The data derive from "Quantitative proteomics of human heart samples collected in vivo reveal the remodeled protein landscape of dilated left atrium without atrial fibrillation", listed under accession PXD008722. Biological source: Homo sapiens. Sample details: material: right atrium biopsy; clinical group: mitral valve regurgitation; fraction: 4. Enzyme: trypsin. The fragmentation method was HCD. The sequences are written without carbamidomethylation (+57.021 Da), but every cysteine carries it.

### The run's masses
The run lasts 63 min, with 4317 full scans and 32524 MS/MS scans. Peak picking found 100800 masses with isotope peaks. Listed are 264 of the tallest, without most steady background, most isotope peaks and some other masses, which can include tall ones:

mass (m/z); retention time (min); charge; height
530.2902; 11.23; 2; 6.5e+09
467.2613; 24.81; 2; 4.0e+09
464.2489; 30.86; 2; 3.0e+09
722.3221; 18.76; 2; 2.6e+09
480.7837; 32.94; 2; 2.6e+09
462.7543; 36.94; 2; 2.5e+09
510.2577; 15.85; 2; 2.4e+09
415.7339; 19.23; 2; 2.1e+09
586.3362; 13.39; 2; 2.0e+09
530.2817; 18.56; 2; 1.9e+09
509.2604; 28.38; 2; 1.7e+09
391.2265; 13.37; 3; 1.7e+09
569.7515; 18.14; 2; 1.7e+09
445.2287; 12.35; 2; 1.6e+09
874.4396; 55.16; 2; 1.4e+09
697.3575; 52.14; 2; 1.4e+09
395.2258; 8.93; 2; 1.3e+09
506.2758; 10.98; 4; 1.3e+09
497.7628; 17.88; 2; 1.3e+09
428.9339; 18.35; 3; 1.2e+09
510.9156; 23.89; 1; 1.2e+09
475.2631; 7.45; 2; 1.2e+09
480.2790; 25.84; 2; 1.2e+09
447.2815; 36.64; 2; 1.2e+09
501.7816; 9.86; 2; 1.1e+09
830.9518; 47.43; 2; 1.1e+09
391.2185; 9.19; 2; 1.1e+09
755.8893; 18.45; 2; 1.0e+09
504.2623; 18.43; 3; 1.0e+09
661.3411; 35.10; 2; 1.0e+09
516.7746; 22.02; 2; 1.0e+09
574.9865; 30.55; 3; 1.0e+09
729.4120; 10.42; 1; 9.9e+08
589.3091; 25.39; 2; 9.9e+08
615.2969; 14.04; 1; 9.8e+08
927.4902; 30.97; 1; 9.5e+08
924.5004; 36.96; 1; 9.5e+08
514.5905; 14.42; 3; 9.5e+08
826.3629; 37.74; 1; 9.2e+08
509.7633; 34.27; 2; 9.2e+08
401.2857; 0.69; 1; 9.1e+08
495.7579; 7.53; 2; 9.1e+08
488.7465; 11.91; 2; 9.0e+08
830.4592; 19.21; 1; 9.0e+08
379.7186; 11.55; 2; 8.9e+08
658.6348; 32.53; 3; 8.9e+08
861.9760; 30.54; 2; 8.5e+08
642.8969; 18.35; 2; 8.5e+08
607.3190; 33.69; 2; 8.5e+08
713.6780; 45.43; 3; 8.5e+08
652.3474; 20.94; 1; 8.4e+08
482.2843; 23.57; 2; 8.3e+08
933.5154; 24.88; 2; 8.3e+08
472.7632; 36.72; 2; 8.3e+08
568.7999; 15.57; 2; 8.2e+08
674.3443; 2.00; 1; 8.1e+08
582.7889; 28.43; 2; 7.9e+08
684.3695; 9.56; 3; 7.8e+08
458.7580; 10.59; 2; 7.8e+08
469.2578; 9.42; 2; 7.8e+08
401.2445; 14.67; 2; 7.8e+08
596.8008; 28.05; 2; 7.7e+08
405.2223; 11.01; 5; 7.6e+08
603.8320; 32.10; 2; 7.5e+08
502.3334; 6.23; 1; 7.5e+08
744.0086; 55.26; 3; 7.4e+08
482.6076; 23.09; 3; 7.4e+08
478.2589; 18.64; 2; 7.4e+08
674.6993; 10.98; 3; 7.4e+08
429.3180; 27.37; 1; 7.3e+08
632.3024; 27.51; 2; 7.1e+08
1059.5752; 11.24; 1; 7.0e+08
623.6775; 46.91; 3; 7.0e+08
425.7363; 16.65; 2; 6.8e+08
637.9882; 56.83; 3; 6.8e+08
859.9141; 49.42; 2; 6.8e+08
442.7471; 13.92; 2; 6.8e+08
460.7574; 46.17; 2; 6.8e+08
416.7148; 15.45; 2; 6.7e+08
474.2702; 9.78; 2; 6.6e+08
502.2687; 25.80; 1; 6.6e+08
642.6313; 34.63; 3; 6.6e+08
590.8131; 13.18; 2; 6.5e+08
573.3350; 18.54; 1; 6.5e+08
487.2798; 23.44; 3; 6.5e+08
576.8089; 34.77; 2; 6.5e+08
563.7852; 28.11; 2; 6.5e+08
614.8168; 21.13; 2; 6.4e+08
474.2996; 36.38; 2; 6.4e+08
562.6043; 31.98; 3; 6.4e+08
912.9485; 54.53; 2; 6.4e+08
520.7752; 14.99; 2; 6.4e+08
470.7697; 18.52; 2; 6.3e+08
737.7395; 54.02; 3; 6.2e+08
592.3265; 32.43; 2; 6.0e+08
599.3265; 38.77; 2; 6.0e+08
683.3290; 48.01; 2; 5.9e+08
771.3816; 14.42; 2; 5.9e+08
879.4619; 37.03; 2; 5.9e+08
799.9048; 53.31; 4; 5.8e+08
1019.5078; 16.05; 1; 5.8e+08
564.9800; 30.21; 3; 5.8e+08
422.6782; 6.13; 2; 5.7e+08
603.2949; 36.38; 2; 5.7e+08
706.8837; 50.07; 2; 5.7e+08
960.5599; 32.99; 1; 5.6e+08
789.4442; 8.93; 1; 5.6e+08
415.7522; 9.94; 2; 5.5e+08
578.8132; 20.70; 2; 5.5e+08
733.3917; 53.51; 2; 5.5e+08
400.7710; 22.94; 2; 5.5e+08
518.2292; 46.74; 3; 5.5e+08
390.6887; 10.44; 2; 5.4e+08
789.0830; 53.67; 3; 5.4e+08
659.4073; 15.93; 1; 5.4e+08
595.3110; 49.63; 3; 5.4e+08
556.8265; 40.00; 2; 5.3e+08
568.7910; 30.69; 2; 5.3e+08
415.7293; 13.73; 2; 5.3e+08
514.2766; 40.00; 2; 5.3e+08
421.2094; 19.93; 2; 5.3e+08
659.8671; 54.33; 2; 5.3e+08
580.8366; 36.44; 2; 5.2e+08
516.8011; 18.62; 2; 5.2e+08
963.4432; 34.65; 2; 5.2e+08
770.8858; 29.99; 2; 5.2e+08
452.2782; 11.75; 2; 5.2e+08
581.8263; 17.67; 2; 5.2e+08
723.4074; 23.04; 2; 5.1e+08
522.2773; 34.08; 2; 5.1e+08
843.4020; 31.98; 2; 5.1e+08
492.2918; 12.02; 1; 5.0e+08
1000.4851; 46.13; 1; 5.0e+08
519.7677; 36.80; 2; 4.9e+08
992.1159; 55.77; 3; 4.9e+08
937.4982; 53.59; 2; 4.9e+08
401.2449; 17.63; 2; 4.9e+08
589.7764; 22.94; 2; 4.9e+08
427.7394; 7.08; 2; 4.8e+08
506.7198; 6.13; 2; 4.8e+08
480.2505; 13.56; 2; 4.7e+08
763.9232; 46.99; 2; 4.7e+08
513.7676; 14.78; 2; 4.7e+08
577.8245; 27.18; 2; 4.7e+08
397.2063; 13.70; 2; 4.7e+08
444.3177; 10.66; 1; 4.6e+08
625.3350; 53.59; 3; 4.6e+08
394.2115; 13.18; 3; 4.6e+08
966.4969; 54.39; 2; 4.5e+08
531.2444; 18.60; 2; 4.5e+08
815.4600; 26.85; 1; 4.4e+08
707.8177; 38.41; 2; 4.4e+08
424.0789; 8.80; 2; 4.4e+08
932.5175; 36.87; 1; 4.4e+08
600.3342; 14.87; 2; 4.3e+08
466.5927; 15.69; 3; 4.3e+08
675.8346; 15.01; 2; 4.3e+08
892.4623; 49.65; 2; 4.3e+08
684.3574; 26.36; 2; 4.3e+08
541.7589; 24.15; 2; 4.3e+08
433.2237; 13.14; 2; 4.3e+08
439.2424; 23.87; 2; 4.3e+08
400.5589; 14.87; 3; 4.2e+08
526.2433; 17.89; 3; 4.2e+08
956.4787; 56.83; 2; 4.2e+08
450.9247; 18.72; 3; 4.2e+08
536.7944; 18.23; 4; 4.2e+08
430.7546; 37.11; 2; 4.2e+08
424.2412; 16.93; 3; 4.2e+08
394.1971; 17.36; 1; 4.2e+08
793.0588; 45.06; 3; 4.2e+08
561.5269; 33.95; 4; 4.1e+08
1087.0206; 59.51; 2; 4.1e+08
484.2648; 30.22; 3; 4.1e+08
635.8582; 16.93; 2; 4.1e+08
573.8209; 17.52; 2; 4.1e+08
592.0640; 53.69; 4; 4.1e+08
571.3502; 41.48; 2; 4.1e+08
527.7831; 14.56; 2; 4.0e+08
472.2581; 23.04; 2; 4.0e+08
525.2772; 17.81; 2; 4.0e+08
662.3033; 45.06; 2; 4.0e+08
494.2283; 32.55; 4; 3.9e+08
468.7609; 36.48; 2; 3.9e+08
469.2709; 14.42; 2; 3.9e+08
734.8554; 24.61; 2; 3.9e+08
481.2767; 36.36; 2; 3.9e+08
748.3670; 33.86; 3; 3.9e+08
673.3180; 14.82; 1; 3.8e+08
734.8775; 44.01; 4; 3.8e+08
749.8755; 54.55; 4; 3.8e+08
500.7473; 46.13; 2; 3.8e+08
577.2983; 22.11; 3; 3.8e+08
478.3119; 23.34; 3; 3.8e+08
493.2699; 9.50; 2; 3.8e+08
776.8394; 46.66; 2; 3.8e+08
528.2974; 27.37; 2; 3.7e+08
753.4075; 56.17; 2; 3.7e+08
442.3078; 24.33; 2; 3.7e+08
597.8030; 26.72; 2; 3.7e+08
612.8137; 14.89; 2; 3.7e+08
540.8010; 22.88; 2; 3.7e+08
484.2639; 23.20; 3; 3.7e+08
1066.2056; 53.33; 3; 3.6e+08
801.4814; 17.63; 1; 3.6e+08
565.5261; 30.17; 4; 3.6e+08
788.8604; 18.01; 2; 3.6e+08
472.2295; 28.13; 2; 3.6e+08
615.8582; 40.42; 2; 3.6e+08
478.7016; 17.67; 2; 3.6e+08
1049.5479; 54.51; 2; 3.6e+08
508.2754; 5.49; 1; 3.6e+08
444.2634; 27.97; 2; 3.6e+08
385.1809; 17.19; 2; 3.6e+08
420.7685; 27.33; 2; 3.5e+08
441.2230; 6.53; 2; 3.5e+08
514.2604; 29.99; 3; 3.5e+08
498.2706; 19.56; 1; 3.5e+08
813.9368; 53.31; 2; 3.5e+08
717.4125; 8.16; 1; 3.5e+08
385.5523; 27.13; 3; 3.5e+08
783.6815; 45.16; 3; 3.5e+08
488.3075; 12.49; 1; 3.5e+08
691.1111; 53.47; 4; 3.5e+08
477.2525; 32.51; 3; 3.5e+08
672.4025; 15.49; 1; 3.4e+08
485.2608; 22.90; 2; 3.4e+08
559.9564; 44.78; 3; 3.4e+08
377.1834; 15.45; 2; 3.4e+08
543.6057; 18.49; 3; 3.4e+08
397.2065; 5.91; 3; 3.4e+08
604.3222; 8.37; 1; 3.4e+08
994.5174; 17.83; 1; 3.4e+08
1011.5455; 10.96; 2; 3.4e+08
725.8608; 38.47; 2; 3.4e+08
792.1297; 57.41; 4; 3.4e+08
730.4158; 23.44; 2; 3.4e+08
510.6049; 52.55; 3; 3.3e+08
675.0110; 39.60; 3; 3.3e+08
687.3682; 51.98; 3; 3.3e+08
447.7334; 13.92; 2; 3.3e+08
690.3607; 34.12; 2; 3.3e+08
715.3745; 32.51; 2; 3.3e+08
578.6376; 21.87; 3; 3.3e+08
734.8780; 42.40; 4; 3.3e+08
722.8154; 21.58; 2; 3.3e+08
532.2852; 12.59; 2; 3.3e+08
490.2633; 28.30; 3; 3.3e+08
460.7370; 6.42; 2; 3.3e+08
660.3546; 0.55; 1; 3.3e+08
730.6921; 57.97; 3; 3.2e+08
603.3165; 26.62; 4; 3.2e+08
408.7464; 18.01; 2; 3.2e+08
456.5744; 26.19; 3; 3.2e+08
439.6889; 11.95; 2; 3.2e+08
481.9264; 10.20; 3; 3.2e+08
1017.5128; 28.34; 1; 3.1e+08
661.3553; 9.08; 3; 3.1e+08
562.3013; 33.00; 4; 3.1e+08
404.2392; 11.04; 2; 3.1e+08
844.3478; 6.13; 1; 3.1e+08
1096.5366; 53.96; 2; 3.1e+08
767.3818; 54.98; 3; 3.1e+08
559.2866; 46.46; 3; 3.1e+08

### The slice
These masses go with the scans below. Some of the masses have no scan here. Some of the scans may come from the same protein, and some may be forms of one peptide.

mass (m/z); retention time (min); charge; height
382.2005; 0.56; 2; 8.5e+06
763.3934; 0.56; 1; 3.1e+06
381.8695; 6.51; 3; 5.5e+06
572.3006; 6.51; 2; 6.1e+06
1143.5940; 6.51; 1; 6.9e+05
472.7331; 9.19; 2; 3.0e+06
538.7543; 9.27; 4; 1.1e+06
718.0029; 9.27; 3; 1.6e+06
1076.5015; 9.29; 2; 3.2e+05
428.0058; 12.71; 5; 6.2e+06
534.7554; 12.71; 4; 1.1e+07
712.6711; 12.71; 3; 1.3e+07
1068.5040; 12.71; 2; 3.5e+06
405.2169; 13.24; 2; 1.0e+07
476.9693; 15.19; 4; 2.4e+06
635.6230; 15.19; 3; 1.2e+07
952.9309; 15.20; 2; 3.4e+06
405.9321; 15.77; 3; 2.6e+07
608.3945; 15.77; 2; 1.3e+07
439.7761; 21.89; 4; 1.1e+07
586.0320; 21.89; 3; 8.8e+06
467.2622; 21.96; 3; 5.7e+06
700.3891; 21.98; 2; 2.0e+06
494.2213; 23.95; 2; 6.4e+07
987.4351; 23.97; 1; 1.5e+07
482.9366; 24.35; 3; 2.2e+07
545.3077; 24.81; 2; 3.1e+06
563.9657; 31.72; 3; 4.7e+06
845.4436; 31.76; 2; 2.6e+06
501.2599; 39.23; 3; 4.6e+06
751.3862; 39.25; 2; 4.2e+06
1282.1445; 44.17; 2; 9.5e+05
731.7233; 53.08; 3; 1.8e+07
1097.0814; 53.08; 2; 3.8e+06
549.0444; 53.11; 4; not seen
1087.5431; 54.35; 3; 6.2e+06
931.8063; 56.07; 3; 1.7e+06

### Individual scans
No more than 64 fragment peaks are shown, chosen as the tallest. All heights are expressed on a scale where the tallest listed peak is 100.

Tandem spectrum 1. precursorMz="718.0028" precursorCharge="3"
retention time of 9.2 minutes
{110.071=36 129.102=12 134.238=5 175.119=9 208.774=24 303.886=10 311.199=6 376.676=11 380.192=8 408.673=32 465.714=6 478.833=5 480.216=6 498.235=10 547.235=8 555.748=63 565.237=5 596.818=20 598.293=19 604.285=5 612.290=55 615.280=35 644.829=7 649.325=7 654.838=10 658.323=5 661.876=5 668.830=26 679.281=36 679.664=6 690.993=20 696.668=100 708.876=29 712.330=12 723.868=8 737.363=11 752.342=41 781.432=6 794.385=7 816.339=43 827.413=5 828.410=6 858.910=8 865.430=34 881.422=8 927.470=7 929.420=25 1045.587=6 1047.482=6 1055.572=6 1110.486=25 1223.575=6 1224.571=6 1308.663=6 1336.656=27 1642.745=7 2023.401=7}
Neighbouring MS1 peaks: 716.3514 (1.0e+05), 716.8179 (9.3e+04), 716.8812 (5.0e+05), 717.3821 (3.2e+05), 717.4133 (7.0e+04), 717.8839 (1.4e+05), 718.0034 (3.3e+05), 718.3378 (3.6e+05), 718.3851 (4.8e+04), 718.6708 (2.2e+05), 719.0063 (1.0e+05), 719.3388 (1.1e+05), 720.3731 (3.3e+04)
Best candidate: DENKRTHNDIIHNENM[Oxidation]R
Match probability: 99%
Alternative assignments: none
Ion assignments: 110.071 imm(H); 175.119 y1; 376.676 y6-CH4SO 2+; 408.673 y6 2+; 480.216 int HNDI; 498.235 b8 2+; 547.235 y4-H2O; 555.748 b9 2+; 565.237 y4; 612.290 b10 2+; 615.280 y5-CH4SO; 668.830 b11 2+; 679.281 y5; 679.664 y16 3+; 696.668 parent-CH4SO 3+; 712.330 parent-NH3 3+; 737.363 b12 2+; 752.342 y6-CH4SO; 794.385 b13 2+; 816.339 y6; 858.910 b14 2+; 865.430 y7-CH4SO; 881.422 b7; 929.420 y7; 1110.486 b9; 1223.575 b10; 1224.571 b10 iso1; 1308.663 a11; 1336.656 b11

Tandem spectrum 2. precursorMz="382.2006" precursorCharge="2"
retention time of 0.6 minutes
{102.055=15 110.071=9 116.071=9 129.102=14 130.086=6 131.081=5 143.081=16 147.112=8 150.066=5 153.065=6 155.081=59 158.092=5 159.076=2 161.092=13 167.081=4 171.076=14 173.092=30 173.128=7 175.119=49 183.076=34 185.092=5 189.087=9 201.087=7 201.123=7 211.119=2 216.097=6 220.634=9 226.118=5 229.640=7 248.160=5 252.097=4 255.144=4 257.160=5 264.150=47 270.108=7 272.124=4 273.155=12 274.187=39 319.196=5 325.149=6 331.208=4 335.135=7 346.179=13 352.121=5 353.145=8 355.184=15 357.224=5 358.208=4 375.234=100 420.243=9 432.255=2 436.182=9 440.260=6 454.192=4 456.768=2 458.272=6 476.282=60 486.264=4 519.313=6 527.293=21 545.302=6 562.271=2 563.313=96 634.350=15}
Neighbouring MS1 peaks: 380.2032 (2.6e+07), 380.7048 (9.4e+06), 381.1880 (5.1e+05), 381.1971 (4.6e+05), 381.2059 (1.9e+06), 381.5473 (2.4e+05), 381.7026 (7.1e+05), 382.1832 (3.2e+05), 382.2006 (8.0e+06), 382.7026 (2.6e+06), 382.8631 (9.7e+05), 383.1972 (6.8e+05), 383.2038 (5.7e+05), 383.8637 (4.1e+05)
Best candidate: EASTTVR
Match probability: 99%
Alternative assignments: none
Ion assignments: 102.055 a1; 131.081 int AS-CO; 158.092 y1-NH3; 159.076 int AS; 161.092 int ST-CO; 171.076 int ST-H2O; 173.092 a2; 173.128 int TV-CO; 175.119 y1; 183.076 b2-H2O; 189.087 int ST; 201.087 b2; 201.123 int TV; 229.640 y4-H2O 2+; 257.160 y2-NH3; 270.108 b3-H2O; 273.155 y5-H2O 2+; 274.187 y2; 357.224 y3-H2O; 358.208 y3-NH3; 375.234 y3; 458.272 y4-H2O; 476.282 y4; 545.302 y5-H2O; 563.313 y5; 634.350 y6

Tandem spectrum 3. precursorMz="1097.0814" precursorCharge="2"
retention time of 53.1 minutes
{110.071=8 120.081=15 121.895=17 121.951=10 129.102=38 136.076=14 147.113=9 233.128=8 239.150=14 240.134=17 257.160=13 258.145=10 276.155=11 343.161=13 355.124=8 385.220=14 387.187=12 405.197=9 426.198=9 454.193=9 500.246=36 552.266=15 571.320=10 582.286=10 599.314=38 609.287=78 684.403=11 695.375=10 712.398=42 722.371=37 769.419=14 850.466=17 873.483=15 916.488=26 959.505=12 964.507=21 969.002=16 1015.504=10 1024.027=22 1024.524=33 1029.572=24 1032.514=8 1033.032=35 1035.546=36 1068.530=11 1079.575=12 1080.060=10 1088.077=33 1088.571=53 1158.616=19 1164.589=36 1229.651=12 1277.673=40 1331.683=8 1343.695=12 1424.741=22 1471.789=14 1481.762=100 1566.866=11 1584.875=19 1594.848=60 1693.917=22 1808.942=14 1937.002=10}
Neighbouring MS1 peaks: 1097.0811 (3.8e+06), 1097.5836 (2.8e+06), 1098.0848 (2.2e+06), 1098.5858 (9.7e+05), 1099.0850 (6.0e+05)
Best candidate: KQQDVLGFLEANKIGFEEK
Match probability: 99%
Alternative assignments: none
Ion assignments: 120.081 imm(F); 129.102 y1-H2O; 147.113 y1; 239.150 b2-H2O; 240.134 b2-NH3; 257.160 b2; 258.145 y2-H2O; 276.155 y2; 343.161 int QDV; 385.220 b3; 387.187 y3-H2O; 405.197 y3; 500.246 b4; 552.266 y4; 571.320 a5; 582.286 b5-NH3; 599.314 b5; 609.287 y5; 684.403 a6; 695.375 b6-NH3; 712.398 b6; 722.371 y6; 769.419 b7; 850.466 y7; 916.488 b8; 959.505 b17 2+; 964.507 y8; 969.002 y17 2+; 1024.027 b18 2+; 1024.524 y18-NH3 2+; 1029.572 b9; 1033.032 y18 2+; 1035.546 y9; 1088.077 parent-H2O 2+; 1088.571 parent-NH3 2+; 1158.616 b10; 1164.589 y10; 1229.651 b11; 1277.673 y11; 1343.695 b12; 1424.741 y12; 1471.789 b13; 1481.762 y13; 1566.866 b14-H2O; 1584.875 b14; 1594.848 y14; 1693.917 y15; 1808.942 y16; 1937.002 y17

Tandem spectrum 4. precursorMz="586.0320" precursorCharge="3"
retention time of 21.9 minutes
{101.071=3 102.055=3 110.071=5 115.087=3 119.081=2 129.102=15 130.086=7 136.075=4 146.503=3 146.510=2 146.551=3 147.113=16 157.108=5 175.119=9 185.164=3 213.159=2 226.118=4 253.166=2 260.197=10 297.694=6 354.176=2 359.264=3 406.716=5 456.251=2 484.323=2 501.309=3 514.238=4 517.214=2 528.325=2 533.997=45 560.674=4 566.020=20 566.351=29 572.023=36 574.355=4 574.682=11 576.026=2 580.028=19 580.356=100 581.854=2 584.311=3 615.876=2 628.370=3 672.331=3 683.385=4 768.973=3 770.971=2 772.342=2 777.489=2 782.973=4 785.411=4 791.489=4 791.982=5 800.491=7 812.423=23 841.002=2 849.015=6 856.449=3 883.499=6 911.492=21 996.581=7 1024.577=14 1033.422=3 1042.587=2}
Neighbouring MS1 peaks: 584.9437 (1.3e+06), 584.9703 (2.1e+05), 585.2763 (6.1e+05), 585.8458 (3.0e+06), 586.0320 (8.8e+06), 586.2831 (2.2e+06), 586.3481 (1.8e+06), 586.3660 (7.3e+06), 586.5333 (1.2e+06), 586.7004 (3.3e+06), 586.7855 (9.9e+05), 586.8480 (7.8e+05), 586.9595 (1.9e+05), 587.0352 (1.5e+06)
Best candidate: RIAPRPASGPIRPIVR
Match probability: 90%
Alternative assignments: none
Ion assignments: 157.108 y1-H2O; 175.119 y1; 253.166 b2-NH3; 297.694 b5 2+; 484.323 y4; 533.997 y15 3+; 580.028 parent-H2O 3+; 580.356 parent-NH3 3+; 581.854 y11 2+; 628.370 b12-NH3 2+; 782.973 b15-NH3 2+; 791.489 b15 2+; 791.982 y15-NH3 2+; 800.491 y15 2+

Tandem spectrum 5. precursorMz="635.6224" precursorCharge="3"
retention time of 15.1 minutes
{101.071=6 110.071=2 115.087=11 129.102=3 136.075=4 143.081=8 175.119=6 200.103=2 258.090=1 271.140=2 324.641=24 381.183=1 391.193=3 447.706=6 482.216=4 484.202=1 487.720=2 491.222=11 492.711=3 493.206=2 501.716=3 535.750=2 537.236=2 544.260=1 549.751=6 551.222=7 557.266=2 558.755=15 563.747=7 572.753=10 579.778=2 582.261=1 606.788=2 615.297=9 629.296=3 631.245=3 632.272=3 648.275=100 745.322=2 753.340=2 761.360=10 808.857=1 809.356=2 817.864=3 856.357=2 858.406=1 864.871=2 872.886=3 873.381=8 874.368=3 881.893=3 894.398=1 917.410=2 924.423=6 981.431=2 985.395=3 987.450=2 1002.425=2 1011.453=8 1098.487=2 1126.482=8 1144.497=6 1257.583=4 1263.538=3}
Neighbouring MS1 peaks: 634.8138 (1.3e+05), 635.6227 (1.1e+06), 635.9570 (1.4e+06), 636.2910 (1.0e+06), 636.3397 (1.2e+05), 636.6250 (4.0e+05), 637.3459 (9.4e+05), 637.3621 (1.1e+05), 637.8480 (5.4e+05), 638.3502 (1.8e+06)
Best candidate: AAQENKHDSYIPCSER
Match probability: 99%
Alternative assignments: none
Ion assignments: 101.071 imm(Q); 110.071 imm(H); 115.087 a2; 136.075 imm(Y); 143.081 b2; 175.119 y1; 200.103 int AQ; 258.090 int PC; 271.140 b3; 324.641 y5 2+; 381.183 y6 2+; 391.193 y3; 447.706 b8 2+; 482.216 b9-H2O 2+; 491.222 b9 2+; 551.222 y4; 563.747 y9 2+; 572.753 b10 2+; 629.296 b11 2+; 631.245 y5-NH3; 632.272 y10 2+; 648.275 y5; 753.340 y12 2+; 761.360 y6; 808.857 y13-H2O 2+; 809.356 y13-NH3 2+; 817.864 y13 2+; 872.886 y14-H2O 2+; 873.381 y14-NH3 2+; 881.893 y14 2+; 894.398 b8; 917.410 y15 2+; 924.423 y7; 981.431 b9; 1011.453 y8; 1126.482 y9; 1144.497 b10; 1257.583 b11; 1263.538 y10

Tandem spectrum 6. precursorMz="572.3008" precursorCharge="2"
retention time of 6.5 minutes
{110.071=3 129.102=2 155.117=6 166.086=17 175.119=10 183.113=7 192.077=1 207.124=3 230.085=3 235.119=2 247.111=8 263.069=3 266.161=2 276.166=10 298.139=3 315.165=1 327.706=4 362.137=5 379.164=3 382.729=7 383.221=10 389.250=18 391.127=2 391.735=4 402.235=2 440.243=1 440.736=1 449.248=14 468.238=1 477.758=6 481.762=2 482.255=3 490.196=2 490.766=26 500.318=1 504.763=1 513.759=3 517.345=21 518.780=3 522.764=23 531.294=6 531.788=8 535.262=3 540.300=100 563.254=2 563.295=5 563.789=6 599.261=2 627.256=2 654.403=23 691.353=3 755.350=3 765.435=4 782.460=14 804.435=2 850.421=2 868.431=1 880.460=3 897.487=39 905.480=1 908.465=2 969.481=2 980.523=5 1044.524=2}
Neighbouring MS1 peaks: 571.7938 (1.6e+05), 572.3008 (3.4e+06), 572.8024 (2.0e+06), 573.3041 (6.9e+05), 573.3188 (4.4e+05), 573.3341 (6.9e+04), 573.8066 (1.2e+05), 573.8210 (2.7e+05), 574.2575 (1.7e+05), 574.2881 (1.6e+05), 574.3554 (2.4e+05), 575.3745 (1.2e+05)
Best candidate: VM[Oxidation]DQHKLTR
Match probability: 99%
Alternative assignments: none
Ion assignments: 110.071 imm(H); 175.119 y1; 183.113 b2-CH4SO; 247.111 b2; 263.069 int M[Oxidation]D; 266.161 int HK; 276.166 y2; 298.139 b3-CH4SO; 327.706 y5 2+; 362.137 b3; 382.729 y6-H2O 2+; 383.221 y6-NH3 2+; 389.250 y3; 391.127 int M[Oxidation]DQ; 391.735 y6 2+; 440.243 y7-H2O 2+; 440.736 y7-NH3 2+; 449.248 y7 2+; 490.196 b4; 490.766 y8-CH4SO 2+; 500.318 y4-NH3; 513.759 y8-H2O 2+; 517.345 y4; 522.764 y8 2+; 540.300 parent-CH4SO 2+; 563.254 b5-CH4SO; 563.295 parent-H2O 2+; 563.789 parent-NH3 2+; 599.261 a5; 627.256 b5; 654.403 y5; 691.353 b6-CH4SO; 755.350 b6; 765.435 y6-NH3; 782.460 y6; 804.435 b7-CH4SO; 850.421 b7-H2O; 868.431 b7; 880.460 y7-NH3; 897.487 y7; 905.480 b8-CH4SO; 969.481 b8; 980.523 y8-CH4SO; 1044.524 y8

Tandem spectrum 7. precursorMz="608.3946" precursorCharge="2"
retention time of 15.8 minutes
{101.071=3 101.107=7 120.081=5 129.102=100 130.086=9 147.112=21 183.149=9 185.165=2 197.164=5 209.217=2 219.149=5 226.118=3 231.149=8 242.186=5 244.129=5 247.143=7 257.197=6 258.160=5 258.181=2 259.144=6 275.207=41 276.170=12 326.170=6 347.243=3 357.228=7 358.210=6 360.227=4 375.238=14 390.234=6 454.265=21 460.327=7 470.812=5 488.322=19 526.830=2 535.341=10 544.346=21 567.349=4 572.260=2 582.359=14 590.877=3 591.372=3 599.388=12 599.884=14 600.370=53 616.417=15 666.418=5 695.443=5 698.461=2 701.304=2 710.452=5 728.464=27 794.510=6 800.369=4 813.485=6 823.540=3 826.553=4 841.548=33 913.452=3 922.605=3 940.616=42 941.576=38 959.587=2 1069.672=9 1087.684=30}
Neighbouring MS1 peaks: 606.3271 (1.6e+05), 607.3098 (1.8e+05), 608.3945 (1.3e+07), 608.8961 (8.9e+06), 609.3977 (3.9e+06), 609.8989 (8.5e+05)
Best candidate: KFVIKPIDKK
Match probability: 99%
Alternative assignments: none
Ion assignments: 101.107 a1; 120.081 imm(F); 129.102 y1-H2O; 130.086 y1-NH3; 147.112 y1; 219.149 int FV-CO; 242.186 int IK; 244.129 int DK; 247.143 int FV; 257.197 y2-H2O; 258.160 b2-H2O; 258.181 y2-NH3; 259.144 b2-NH3; 275.207 y2; 276.170 b2; 326.170 int PID; 347.243 a3; 357.228 b3-H2O; 358.210 b3-NH3; 360.227 int FVI; 375.238 b3; 390.234 y3; 454.265 int KPID; 460.327 a4; 470.812 y8 2+; 488.322 b4; 526.830 b9-NH3 2+; 535.341 b9 2+; 544.346 y9 2+; 582.359 y5-H2O; 599.388 parent-H2O 2+; 599.884 parent-NH3 2+; 600.370 y5; 616.417 b5; 710.452 y6-H2O; 728.464 y6; 823.540 y7-H2O; 826.553 b7; 841.548 y7; 922.605 y8-H2O; 940.616 y8; 941.576 b8; 1069.672 b9; 1087.684 y9

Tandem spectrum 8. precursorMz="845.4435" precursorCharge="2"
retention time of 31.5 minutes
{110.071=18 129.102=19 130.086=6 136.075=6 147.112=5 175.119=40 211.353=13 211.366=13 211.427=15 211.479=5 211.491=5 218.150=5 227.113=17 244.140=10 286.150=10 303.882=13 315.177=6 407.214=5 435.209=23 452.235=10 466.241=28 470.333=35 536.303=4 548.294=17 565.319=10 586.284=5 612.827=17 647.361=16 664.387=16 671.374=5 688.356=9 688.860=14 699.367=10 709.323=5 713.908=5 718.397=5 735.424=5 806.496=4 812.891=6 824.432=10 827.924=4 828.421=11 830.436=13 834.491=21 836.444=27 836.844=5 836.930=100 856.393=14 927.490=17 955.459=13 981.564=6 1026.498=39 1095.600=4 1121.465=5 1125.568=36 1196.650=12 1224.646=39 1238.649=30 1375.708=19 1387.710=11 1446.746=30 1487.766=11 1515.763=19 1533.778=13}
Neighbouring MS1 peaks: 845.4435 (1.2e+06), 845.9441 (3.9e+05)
Best candidate: SRAHLVAVFNEYQR
Match probability: 99%
Alternative assignments: none
Ion assignments: 110.071 imm(H); 136.075 imm(Y); 175.119 y1; 227.113 b2-NH3; 244.140 b2; 286.150 y2-NH3; 315.177 b3; 435.209 b4-NH3; 452.235 b4; 466.241 y3; 548.294 b5-NH3; 565.319 b5; 612.827 b11 2+; 647.361 b6-NH3; 664.387 b6; 688.356 y11 2+; 688.860 y11 2+ iso1; 709.323 y5; 718.397 b7-NH3; 735.424 b7; 806.496 a8; 834.491 b8; 836.444 parent-H2O 2+; 836.930 parent-NH3 2+; 856.393 y6; 955.459 y7; 981.564 b9; 1026.498 y8; 1095.600 b10; 1125.568 y9; 1196.650 a11; 1224.646 b11; 1238.649 y10; 1375.708 y11; 1387.710 b12; 1446.746 y12; 1487.766 a13; 1515.763 b13

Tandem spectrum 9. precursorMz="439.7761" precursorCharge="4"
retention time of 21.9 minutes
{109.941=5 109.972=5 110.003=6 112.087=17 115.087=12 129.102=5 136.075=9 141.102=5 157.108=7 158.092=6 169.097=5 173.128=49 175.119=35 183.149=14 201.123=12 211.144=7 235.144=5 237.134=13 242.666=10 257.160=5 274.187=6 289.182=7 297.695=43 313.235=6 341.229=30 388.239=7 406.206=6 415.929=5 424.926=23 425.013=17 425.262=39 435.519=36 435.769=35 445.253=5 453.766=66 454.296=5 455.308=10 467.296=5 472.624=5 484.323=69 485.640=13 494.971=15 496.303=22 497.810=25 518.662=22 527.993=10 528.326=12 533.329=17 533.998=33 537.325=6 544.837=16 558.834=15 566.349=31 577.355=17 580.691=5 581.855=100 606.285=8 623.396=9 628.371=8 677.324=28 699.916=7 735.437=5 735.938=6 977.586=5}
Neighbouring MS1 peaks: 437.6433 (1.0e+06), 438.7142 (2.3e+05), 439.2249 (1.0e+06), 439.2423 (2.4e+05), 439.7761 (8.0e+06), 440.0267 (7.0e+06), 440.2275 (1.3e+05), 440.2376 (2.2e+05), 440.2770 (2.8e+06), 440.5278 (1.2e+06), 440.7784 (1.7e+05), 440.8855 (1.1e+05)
The same neutral mass as scan 4, at another charge and at about the same time. Recurring here: scan 4's b5 2+, y1, y4, y11 2+ and y15 3+.
Best candidate: RIAPRPASGPIRPIVR
Match probability: 99%
Alternative assignments: none
Ion assignments: 112.087 imm(R-NH3); 141.102 int AP-CO; 157.108 y1-H2O; 158.092 y1-NH3; 169.097 int AP; 175.119 y1; 183.149 int PI-CO; 211.144 int PI; 242.666 y4 2+; 257.160 y2-NH3; 274.187 y2; 289.182 b5-NH3 2+; 297.695 b5 2+; 313.235 a3; 341.229 b3; 388.239 y11 3+; 424.926 b12 3+; 435.519 parent-NH3 4+; 435.769 parent-NH3 4+ iso1; 445.253 b9-NH3 2+; 453.766 b9 2+; 454.296 y8 2+; 467.296 y4-NH3; 472.624 y13 3+; 484.323 y4; 494.971 b14 3+; 496.303 y14 3+; 497.810 y9 2+; 527.993 b15 3+; 528.326 b15 3+ iso1; 533.329 y10 2+; 533.998 y15 3+; 558.834 b11 2+; 577.355 b5-NH3; 581.855 y11 2+; 623.396 y5-NH3; 628.371 b12-NH3 2+; 699.916 y13-NH3 2+; 735.437 y14-NH3 2+; 735.938 y14-NH3 2+ iso1; 977.586 y9-NH3

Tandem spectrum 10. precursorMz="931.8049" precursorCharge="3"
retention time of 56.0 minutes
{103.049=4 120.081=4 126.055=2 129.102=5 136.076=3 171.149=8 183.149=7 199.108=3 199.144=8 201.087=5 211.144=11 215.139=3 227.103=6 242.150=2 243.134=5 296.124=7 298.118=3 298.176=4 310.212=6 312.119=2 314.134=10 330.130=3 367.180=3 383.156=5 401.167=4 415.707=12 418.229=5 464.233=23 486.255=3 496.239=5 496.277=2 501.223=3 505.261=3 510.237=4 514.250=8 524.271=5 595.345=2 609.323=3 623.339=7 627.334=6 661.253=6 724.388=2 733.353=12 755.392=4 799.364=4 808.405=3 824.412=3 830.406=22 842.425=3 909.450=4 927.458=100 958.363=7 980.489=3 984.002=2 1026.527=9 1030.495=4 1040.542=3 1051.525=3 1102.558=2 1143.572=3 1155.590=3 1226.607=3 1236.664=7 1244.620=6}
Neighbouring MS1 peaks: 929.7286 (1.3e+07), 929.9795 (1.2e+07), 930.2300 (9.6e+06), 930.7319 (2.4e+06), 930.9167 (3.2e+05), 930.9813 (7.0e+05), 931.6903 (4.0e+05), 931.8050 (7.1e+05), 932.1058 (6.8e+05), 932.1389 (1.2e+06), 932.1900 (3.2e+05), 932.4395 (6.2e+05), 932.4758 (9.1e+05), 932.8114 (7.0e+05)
Best candidate: EAEALLQSMGLTPESPIVPPPMSPSSK
Match probability: 99%
Alternative assignments: none
Ion assignments: 129.102 y1-H2O; 183.149 int PI-CO; 199.108 int TP; 201.087 b2; 211.144 int PI; 215.139 int LT; 227.103 int PE; 242.150 int LQ; 296.124 int PES-H2O; 298.176 int SPI; 310.212 int PIV; 312.119 b3-H2O; 314.134 int PES; 330.130 b3; 367.180 y7 2+; 383.156 b4-H2O; 401.167 b4; 415.707 y8 2+; 418.229 y4; 464.233 y9 2+; 486.255 a5; 496.239 b5-H2O; 505.261 y5; 510.237 int PPPMS; 514.250 b5; 524.271 int PESPI; 609.323 b6-H2O; 623.339 int PESPIV; 627.334 b6; 733.353 y7; 755.392 b7; 824.412 b8-H2O; 830.406 y8; 842.425 b8; 909.450 y9-H2O; 927.458 y9; 1026.527 y10; 1030.495 b10; 1143.572 b11; 1226.607 b12-H2O; 1236.664 y12; 1244.620 b12

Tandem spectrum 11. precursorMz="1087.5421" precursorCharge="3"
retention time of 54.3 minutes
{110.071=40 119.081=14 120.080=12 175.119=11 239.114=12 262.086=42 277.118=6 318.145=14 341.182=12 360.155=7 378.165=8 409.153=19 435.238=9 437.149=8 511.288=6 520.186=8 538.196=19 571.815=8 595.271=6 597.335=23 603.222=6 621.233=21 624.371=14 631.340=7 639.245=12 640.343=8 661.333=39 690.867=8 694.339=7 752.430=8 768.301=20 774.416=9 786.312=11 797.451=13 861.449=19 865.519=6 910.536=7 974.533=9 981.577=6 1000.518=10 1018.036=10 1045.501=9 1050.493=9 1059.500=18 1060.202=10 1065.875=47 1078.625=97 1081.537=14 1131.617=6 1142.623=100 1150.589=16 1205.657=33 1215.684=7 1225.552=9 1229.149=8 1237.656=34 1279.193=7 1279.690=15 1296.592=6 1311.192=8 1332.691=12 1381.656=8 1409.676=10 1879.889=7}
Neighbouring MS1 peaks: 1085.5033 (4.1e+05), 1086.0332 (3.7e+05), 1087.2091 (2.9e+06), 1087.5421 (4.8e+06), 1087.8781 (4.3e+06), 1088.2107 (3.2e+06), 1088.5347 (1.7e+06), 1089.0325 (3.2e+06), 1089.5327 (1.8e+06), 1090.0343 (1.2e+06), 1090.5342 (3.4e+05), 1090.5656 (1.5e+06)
Best candidate: TCFETFPDKVAIQLNDTHPALSIPELM[Oxidation]R isolated at M+1
Match probability: 98%
Alternative assignments: none
Ion assignments: 110.071 imm(H); 120.080 imm(F); 175.119 y1; 239.114 int TH; 262.086 b2; 277.118 int FE; 341.182 int PDK; 360.155 int FPD; 378.165 int FET; 409.153 b3; 435.238 y3; 437.149 int CFE; 511.288 int PDKVA; 520.186 b4-H2O; 538.196 b4; 571.815 y10 2+; 597.335 y5-CH4SO; 621.233 b5-H2O; 624.371 int PDKVAI; 631.340 y11-H2O 2+; 639.245 b5; 640.343 y11 2+; 661.333 y5; 690.867 y12 2+; 768.301 b6-H2O; 774.416 y6; 786.312 b6; 797.451 y7-CH4SO; 861.449 y7; 910.536 y8-CH4SO; 974.533 y8; 981.577 y9-CH4SO; 1018.036 y18 2+; 1050.493 b18-H2O 2+; 1059.500 b18 2+; 1065.875 parent-CH4SO 3+; 1078.625 y10-CH4SO; 1081.537 parent-NH3 3+; 1131.617 y20 2+; 1142.623 y10; 1205.657 y22-CH4SO 2+; 1215.684 y11-CH4SO; 1225.552 b10; 1229.149 y22-NH3 2+; 1237.656 y22 2+; 1279.193 y23-CH4SO 2+; 1279.690 y11; 1296.592 b11; 1311.192 y23 2+; 1409.676 b12; 1879.889 b16

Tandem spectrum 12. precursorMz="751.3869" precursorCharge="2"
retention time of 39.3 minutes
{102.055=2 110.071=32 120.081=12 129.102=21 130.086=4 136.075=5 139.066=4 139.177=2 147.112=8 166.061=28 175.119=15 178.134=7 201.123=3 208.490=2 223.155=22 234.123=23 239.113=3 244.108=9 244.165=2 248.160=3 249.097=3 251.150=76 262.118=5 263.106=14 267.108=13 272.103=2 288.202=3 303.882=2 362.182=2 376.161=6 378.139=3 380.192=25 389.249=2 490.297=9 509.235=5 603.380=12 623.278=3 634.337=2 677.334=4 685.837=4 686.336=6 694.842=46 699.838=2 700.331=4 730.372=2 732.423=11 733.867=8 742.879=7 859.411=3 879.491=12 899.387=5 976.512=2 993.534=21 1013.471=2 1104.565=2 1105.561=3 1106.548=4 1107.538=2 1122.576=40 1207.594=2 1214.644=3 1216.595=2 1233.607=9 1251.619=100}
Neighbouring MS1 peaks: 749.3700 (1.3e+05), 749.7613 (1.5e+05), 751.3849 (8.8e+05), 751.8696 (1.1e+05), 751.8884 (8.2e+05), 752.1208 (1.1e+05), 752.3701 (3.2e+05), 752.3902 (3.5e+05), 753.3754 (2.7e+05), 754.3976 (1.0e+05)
Best candidate: LHEENFEITTLR
Match probability: 99%
Alternative assignments: none
Ion assignments: 102.055 imm(E); 110.071 imm(H); 120.081 imm(F); 175.119 y1; 223.155 a2; 234.123 int NF-CO; 239.113 int HE-CO; 249.097 int HE-H2O; 251.150 b2; 262.118 int NF; 267.108 int HE; 288.202 y2; 362.182 b3-H2O; 380.192 b3; 389.249 y3; 490.297 y4; 509.235 b4; 603.380 y5; 623.278 b5; 685.837 y11-H2O 2+; 686.336 y11-NH3 2+; 694.842 y11 2+; 732.423 y6; 879.491 y7; 899.387 b7; 976.512 y8-NH3; 993.534 y8; 1104.565 y9-H2O; 1122.576 y9; 1233.607 y10-H2O; 1251.619 y10

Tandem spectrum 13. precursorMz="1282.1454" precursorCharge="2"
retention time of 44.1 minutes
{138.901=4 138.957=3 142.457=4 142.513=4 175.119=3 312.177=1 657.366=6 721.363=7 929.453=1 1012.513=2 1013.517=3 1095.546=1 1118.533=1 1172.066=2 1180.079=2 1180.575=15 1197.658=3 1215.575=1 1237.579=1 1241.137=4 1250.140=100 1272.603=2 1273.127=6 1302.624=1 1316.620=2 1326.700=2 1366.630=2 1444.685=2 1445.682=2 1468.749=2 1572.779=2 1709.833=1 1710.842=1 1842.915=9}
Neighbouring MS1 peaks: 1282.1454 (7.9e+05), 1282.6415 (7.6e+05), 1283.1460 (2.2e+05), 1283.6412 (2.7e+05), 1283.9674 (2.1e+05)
Best candidate: LLISLSQGNRDESTNVDM[Oxidation]SLAQR
Match probability: 60%
Alternative assignments: none
Ion assignments: 175.119 y1; 657.366 y6-CH4SO; 721.363 y6; 1095.546 b20 2+; 1197.658 b11; 1237.579 y11; 1250.140 parent-CH4SO 2+; 1273.127 parent-H2O 2+; 1302.624 y12-CH4SO; 1326.700 b12; 1366.630 y12; 1842.915 b17

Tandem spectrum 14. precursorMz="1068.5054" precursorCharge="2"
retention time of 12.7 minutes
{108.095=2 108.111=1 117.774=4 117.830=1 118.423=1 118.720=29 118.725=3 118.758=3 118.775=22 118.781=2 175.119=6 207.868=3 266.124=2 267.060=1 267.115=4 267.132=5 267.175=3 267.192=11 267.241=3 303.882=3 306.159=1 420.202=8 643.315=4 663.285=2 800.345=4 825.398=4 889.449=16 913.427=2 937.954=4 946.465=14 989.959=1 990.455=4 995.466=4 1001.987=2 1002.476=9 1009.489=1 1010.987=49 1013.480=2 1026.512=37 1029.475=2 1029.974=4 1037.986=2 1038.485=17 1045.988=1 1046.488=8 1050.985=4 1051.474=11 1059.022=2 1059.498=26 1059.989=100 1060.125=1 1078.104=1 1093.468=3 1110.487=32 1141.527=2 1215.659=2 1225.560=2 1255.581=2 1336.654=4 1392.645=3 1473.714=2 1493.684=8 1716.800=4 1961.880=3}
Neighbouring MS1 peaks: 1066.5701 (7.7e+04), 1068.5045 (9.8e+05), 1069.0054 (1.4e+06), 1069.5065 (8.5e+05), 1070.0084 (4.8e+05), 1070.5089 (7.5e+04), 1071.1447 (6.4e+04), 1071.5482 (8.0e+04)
Against scan 1, the neutral mass is about 15.99 Da lighter. Recurring here: that scan's b9, b11 and y1. Moved by the same mass: that scan's y5 to 663.285, y6 to 800.345, y7 to 913.427.
Best candidate: DENKRTHNDIIHNENMR
Match probability: 99%
Alternative assignments: none
Ion assignments: 175.119 y1; 306.159 y2; 420.202 y3; 643.315 b5; 663.285 y5; 800.345 y6; 825.398 y13 2+; 889.449 y14 2+; 913.427 y7; 937.954 y15-NH3 2+; 946.465 y15 2+; 995.466 b8; 1001.987 y16-H2O 2+; 1002.476 y16-NH3 2+; 1009.489 y8-NH3; 1010.987 y16 2+; 1026.512 y8; 1059.498 parent-H2O 2+; 1059.989 parent-NH3 2+; 1093.468 b9-NH3; 1110.487 b9; 1141.527 y9; 1255.581 y10; 1336.654 b11; 1392.645 y11; 1473.714 b12; 1493.684 y12; 1716.800 b14; 1961.880 b16

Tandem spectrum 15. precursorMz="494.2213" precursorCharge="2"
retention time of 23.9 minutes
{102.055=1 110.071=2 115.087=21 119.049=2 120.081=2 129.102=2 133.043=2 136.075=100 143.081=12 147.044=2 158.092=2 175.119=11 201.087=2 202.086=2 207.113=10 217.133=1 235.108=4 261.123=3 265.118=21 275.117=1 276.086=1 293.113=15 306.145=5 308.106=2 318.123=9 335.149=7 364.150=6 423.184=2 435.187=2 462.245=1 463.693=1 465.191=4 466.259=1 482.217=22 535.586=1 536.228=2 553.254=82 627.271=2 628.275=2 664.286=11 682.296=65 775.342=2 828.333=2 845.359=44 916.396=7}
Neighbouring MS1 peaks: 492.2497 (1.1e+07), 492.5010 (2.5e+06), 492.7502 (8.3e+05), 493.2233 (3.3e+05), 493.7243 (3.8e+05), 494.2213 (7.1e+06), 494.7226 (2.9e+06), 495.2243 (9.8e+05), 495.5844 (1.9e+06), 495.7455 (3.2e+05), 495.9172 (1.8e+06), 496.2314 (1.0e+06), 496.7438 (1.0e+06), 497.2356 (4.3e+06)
Best candidate: AAYEAFCR
Match probability: 99%
Alternative assignments: none
Ion assignments: 102.055 imm(E); 115.087 a2; 120.081 imm(F); 133.043 imm(C(cam)); 136.075 imm(Y); 143.081 b2; 158.092 y1-NH3; 175.119 y1; 201.087 int EA; 207.113 int AY-CO; 235.108 int AY; 265.118 int YE-CO; 293.113 int YE; 306.145 b3; 308.106 int FC; 318.123 y2-NH3; 335.149 y2; 364.150 int AYE; 423.184 y6 2+; 435.187 b4; 465.191 y3-NH3; 482.217 y3; 536.228 y4-NH3; 553.254 y4; 664.286 y5-H2O; 682.296 y5; 828.333 y6-NH3; 845.359 y6; 916.396 y7

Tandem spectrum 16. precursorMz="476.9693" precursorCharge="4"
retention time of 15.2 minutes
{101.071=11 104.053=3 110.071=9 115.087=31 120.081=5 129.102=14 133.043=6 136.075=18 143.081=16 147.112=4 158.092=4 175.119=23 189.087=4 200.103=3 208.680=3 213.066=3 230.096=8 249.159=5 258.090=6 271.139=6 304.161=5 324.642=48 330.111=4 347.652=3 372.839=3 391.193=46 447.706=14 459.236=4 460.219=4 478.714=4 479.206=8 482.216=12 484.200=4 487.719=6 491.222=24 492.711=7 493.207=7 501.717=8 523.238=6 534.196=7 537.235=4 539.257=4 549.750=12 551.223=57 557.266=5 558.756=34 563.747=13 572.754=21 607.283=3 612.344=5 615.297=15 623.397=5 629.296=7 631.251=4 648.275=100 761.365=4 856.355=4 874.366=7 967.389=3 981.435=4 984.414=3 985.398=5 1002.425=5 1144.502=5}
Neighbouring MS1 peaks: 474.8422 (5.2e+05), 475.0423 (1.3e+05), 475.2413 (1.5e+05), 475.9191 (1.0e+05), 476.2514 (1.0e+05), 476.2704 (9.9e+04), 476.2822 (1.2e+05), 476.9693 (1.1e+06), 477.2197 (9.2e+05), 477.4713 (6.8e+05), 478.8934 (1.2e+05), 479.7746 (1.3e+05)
Same neutral mass as scan 5, in a different charge state and at about the same time. Shared peaks include scan 5's b11 2+, y1, y3, y4, y5, y5 2+, y6 and y9 2+.
Best candidate: AAQENKHDSYIPCSER
Match probability: 99%
Alternative assignments: none
Ion assignments: 101.071 imm(Q); 110.071 imm(H); 115.087 a2; 133.043 imm(C(cam)); 136.075 imm(Y); 143.081 b2; 158.092 y1-NH3; 175.119 y1; 200.103 int AQ; 230.096 int PC-CO; 258.090 int PC; 271.139 b3; 304.161 y2; 324.642 y5 2+; 391.193 y3; 447.706 b8 2+; 482.216 b9-H2O 2+; 491.222 b9 2+; 534.196 y4-NH3; 551.223 y4; 563.747 y9 2+; 572.754 b10 2+; 629.296 b11 2+; 631.251 y5-NH3; 648.275 y5; 761.365 y6; 981.435 b9; 1144.502 b10

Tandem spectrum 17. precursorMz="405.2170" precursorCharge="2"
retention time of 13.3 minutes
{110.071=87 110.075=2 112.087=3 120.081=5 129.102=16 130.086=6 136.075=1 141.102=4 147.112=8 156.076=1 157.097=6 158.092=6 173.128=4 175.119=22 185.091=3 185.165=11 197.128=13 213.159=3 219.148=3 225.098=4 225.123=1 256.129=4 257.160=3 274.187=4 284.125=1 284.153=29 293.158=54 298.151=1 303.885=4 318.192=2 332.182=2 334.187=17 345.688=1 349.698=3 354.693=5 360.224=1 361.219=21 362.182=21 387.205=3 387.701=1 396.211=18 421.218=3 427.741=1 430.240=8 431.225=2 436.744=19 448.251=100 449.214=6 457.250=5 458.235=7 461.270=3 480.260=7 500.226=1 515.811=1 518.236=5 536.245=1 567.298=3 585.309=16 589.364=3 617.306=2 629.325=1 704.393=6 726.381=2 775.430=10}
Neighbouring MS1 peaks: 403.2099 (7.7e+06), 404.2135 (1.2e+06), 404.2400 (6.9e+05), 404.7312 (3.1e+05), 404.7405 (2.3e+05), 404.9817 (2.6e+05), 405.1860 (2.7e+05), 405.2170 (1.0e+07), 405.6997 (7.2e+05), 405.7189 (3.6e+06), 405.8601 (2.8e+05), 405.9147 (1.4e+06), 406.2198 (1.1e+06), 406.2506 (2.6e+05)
Best candidate: [Gln->pyro-Glu]-QLHSSVR
Match probability: 99%
Alternative assignments: none
Ion assignments: 110.071 imm(H); 112.087 imm(R-NH3); 158.092 y1-NH3; 175.119 y1; 197.128 a2; 225.098 int HS; 225.123 b2; 257.160 y2-NH3; 274.187 y2; 284.153 y5-H2O 2+; 293.158 y5 2+; 334.187 a3; 349.698 y6 2+; 361.219 y3; 362.182 b3; 396.211 parent-H2O 2+; 421.218 a4; 430.240 y4-H2O; 431.225 y4-NH3; 448.251 y4; 449.214 b4; 518.236 b5-H2O; 536.245 b5; 567.298 y5-H2O; 585.309 y5; 617.306 b6-H2O

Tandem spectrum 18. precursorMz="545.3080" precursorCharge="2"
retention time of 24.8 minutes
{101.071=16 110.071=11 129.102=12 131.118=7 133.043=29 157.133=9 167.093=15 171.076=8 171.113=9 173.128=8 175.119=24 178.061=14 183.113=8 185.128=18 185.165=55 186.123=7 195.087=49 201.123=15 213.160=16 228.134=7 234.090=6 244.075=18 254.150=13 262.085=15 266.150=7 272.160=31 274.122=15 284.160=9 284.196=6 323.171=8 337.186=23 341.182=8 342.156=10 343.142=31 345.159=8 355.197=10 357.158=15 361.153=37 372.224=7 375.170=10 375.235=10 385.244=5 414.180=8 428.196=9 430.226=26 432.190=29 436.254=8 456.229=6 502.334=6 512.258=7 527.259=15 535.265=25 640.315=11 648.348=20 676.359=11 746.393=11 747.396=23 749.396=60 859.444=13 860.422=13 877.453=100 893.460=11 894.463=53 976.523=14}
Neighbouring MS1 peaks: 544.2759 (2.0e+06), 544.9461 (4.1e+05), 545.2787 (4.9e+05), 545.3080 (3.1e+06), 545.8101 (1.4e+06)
Best candidate: IVQTLCTVR
Match probability: 99%
Alternative assignments: none
Ion assignments: 101.071 imm(Q); 133.043 imm(C(cam)); 175.119 y1; 185.165 a2; 213.160 b2; 343.142 int CTV-H2O; 357.158 int TLC-H2O; 361.153 int CTV; 375.170 int TLC; 375.235 y3; 430.226 y7-H2O 2+; 535.265 y4; 648.348 y5; 749.396 y6; 859.444 y7-H2O; 860.422 y7-NH3; 877.453 y7; 976.523 y8

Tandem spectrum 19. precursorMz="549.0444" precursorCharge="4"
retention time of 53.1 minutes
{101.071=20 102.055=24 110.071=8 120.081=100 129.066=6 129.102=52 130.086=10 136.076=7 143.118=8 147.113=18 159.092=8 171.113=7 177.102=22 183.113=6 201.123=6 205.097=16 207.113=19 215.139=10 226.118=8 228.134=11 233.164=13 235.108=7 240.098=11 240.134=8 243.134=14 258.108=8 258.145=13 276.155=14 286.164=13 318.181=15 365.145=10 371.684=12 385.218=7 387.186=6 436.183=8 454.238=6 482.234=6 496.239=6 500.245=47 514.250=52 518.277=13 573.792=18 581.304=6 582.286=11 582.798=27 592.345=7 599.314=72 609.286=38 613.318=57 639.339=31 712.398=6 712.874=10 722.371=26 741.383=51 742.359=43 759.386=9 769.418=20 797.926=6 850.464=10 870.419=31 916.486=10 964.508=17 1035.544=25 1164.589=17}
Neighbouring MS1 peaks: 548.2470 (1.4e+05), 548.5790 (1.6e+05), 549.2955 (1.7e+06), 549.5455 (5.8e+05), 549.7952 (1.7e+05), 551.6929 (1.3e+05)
Same neutral mass as scan 3, in a different charge state and at about the same time. Shared peaks include scan 3's y1, y2, y5, y6, y7, y8, y9 and y10.
Best candidate: KQQDVLGFLEANKIGFEEK
Match probability: 99%
Alternative assignments: none
Ion assignments: 101.071 imm(Q); 102.055 imm(E); 120.081 b2-H2O 2+; 129.102 y1-H2O; 130.086 y1-NH3; 143.118 int LG-CO; 147.113 y1; 171.113 int LG; 177.102 int GF-CO; 205.097 int GF; 215.139 int LE-CO; 240.134 b2-NH3; 243.134 int LE; 258.145 y2-H2O; 276.155 y2; 318.181 int LGF; 385.218 b3; 387.186 y3-H2O; 482.234 b4-H2O; 500.245 b4; 518.277 y9 2+; 573.792 y10-H2O 2+; 581.304 b5-H2O; 582.286 b5-NH3; 582.798 y10 2+; 599.314 b5; 609.286 y5; 639.339 y11 2+; 712.398 b6; 712.874 y12 2+; 722.371 y6; 741.383 y13 2+; 769.418 b7; 797.926 y14 2+; 850.464 y7; 916.486 b8; 964.508 y8; 1035.544 y9; 1164.589 y10

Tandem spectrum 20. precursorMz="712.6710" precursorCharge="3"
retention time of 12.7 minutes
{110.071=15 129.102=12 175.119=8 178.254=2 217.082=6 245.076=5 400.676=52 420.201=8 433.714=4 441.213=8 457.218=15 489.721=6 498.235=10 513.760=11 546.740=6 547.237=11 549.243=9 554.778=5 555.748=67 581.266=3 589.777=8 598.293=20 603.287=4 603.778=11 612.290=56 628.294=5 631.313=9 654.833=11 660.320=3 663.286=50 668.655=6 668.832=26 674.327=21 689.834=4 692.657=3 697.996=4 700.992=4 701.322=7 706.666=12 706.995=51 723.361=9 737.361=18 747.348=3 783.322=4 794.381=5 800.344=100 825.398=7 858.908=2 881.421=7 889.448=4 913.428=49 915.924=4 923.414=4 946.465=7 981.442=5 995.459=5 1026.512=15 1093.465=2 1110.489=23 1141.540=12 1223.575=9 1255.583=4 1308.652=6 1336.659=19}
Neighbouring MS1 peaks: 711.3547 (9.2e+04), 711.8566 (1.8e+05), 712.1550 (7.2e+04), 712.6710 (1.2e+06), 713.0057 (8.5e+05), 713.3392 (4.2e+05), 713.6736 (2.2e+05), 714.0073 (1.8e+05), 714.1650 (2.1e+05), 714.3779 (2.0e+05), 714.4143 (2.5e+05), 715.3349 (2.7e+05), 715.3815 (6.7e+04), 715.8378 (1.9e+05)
The same neutral mass as scan 14, at another charge and at about the same time. The peaks in common include scan 14's y6, y7, y8, y9, y10, y13 2+, y14 2+ and y15 2+.
Best candidate: DENKRTHNDIIHNENMR
Match probability: 99%
Alternative assignments: none
Ion assignments: 110.071 imm(H); 175.119 y1; 217.082 a2; 245.076 b2; 400.676 y6 2+; 420.201 y3; 441.213 b7 2+; 457.218 y7 2+; 489.721 b8-NH3 2+; 498.235 b8 2+; 513.760 y8 2+; 546.740 b9-H2O 2+; 547.237 b9-NH3 2+; 549.243 y4; 555.748 b9 2+; 603.287 b10-H2O 2+; 603.778 b10-NH3 2+; 612.290 b10 2+; 628.294 y10 2+; 631.313 y15 3+; 660.320 b11-NH3 2+; 663.286 y5; 668.832 b11 2+; 674.327 y16 3+; 706.666 parent-H2O 3+; 706.995 parent-NH3 3+; 737.361 b12 2+; 747.348 y12 2+; 783.322 y6-NH3; 794.381 b13 2+; 800.344 y6; 825.398 y13 2+; 858.908 b14 2+; 881.421 b7; 889.448 y14 2+; 913.428 y7; 915.924 b15 2+; 946.465 y15 2+; 981.442 b16 2+; 995.459 b8; 1026.512 y8; 1093.465 b9-NH3; 1110.489 b9; 1141.540 y9; 1223.575 b10; 1255.583 y10; 1336.659 b11

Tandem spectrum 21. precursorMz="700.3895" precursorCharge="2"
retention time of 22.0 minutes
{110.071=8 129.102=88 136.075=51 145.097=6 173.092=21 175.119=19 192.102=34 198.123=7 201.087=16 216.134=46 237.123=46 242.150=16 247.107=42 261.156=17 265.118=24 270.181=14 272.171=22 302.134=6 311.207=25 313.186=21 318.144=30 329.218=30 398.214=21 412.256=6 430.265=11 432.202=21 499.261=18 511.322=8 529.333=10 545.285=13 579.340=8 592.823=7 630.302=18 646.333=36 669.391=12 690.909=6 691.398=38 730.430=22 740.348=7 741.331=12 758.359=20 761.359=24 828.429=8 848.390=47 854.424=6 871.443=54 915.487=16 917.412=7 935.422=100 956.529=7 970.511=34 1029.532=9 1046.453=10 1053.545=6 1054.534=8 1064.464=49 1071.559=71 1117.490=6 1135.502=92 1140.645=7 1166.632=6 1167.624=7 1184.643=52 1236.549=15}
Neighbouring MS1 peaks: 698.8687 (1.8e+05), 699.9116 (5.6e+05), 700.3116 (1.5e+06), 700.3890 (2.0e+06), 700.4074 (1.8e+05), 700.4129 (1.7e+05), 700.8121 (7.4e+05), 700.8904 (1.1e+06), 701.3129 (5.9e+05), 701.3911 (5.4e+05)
Best candidate: SKLTVLQMTHNK
Match probability: 99%
Alternative assignments: none
Ion assignments: 110.071 imm(H); 129.102 y1-H2O; 198.123 b2-H2O; 216.134 b2; 261.156 y2; 311.207 b3-H2O; 329.218 b3; 398.214 y3; 412.256 b4-H2O; 430.265 b4; 499.261 y4; 511.322 b5-H2O; 529.333 b5; 592.823 y10 2+; 630.302 y5; 740.348 y6-H2O; 741.331 y6-NH3; 758.359 y6; 854.424 y7-NH3; 871.443 y7; 970.511 y8; 1053.545 y9-H2O; 1054.534 y9-NH3; 1071.559 y9; 1166.632 y10-H2O; 1167.624 y10-NH3; 1184.643 y10
Another precursor seems to contribute: YTAESSDTLCPR/2 at m/z 700.31, with 175.119 y1; 265.118 b2; 272.171 y2; 432.202 y3; 545.285 y4; 646.333 y5; 761.359 y6; 848.390 y7; 935.422 y8; 1064.464 y9; 1135.502 y10; 1236.549 y11

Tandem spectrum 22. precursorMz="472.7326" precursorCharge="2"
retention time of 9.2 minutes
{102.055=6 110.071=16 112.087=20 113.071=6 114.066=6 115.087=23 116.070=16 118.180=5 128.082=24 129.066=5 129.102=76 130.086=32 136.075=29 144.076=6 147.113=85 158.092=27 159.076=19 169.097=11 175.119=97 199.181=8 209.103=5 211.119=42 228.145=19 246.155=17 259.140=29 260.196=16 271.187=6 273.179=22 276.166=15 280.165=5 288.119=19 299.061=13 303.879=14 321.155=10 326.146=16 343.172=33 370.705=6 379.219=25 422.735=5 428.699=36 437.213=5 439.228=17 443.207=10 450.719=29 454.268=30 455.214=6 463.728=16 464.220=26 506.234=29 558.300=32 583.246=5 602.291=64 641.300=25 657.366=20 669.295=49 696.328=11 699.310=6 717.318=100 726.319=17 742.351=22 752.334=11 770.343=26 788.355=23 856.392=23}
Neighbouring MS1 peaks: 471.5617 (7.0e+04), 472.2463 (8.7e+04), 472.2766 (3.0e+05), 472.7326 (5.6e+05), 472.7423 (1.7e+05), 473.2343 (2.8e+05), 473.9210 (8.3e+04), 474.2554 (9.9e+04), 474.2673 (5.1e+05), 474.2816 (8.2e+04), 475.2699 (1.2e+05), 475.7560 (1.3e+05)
Best candidate: ARDYYTR
Match probability: 99%
Alternative assignments: none
Ion assignments: 112.087 imm(R-NH3); 136.075 imm(Y); 158.092 y1-NH3; 175.119 y1; 211.119 b2-NH3; 228.145 b2; 259.140 y2-NH3; 276.166 y2; 326.146 b3-NH3; 343.172 b3; 428.699 y6-NH3 2+; 437.213 y6 2+; 439.228 y3; 463.728 parent-H2O 2+; 464.220 parent-NH3 2+; 506.234 b4; 602.291 y4; 641.300 a5; 669.295 b5; 699.310 y5-H2O; 717.318 y5; 742.351 a6; 752.334 b6-H2O; 770.343 b6; 856.392 y6-NH3

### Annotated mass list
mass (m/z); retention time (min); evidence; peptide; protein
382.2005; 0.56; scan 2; EASTTVR; NOMO1 (or a close relative)
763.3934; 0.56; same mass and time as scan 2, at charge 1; EASTTVR; NOMO1 (or a close relative)
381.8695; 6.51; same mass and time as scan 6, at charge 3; VM[Oxidation]DQHKLTR; EZR
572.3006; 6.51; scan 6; VM[Oxidation]DQHKLTR; EZR
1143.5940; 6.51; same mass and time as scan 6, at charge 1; VM[Oxidation]DQHKLTR; EZR
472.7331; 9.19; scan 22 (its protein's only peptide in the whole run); ARDYYTR; COA7 (rests on one peptide)
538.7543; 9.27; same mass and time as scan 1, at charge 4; DENKRTHNDIIHNENM[Oxidation]R; EZR
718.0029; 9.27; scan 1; DENKRTHNDIIHNENM[Oxidation]R; EZR
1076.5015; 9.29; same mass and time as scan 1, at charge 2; DENKRTHNDIIHNENM[Oxidation]R; EZR
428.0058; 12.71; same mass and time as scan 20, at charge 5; DENKRTHNDIIHNENMR; EZR
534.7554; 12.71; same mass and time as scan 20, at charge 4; DENKRTHNDIIHNENMR; EZR
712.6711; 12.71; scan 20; DENKRTHNDIIHNENMR; EZR
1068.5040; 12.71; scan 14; DENKRTHNDIIHNENMR; EZR
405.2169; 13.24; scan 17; [Gln->pyro-Glu]-QLHSSVR; GIT2 (or a close relative)
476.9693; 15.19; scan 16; AAQENKHDSYIPCSER; GIT2
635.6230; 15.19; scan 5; AAQENKHDSYIPCSER; GIT2
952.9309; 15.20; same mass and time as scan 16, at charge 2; AAQENKHDSYIPCSER; GIT2
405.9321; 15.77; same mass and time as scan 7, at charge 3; KFVIKPIDKK; EZR (or a close relative)
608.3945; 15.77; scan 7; KFVIKPIDKK; EZR (or a close relative)
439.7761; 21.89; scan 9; RIAPRPASGPIRPIVR; RPL13
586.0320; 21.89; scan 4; RIAPRPASGPIRPIVR; RPL13
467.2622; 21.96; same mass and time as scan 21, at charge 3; SKLTVLQMTHNK; OPTN
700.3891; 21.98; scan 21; SKLTVLQMTHNK; OPTN
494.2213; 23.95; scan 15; AAYEAFCR; ALDH5A1
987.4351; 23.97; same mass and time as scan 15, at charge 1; AAYEAFCR; ALDH5A1
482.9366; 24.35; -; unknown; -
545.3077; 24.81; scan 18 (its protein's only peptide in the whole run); IVQTLCTVR; COQ8B (rests on one peptide)
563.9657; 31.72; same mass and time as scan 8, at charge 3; SRAHLVAVFNEYQR; ANXA11
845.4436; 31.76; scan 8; SRAHLVAVFNEYQR; ANXA11
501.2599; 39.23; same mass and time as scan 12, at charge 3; LHEENFEITTLR; TRNT1
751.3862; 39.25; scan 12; LHEENFEITTLR; TRNT1
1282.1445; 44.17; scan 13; LLISLSQGNRDESTNVDM[Oxidation]SLAQR (uncertain); ANXA11, if the peptide is right
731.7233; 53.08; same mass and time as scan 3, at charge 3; KQQDVLGFLEANKIGFEEK; SH3BGRL
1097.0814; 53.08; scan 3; KQQDVLGFLEANKIGFEEK; SH3BGRL
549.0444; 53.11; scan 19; KQQDVLGFLEANKIGFEEK; SH3BGRL
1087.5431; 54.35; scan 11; TCFETFPDKVAIQLNDTHPALSIPELM[Oxidation]R isolated at M+1; PYGB
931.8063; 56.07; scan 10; EAEALLQSMGLTPESPIVPPPMSPSSK; a variant or close relative of DYNC1I2

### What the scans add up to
- Scans 1, 6, 7, 14 and 20: 3 peptides of Ezrin (EZR, P15311). These scans cover residues 157-165, 254-263 and 543-559 of its 586 residues. 1 of the peptides could also come from a close relative.
- Scans 5, 16 and 17: 2 peptides of ARF GTPase-activating protein GIT2 (GIT2, Q14161). These scans cover residues 136-142 and 660-675 of its 759 residues. 1 of the peptides could also come from a close relative.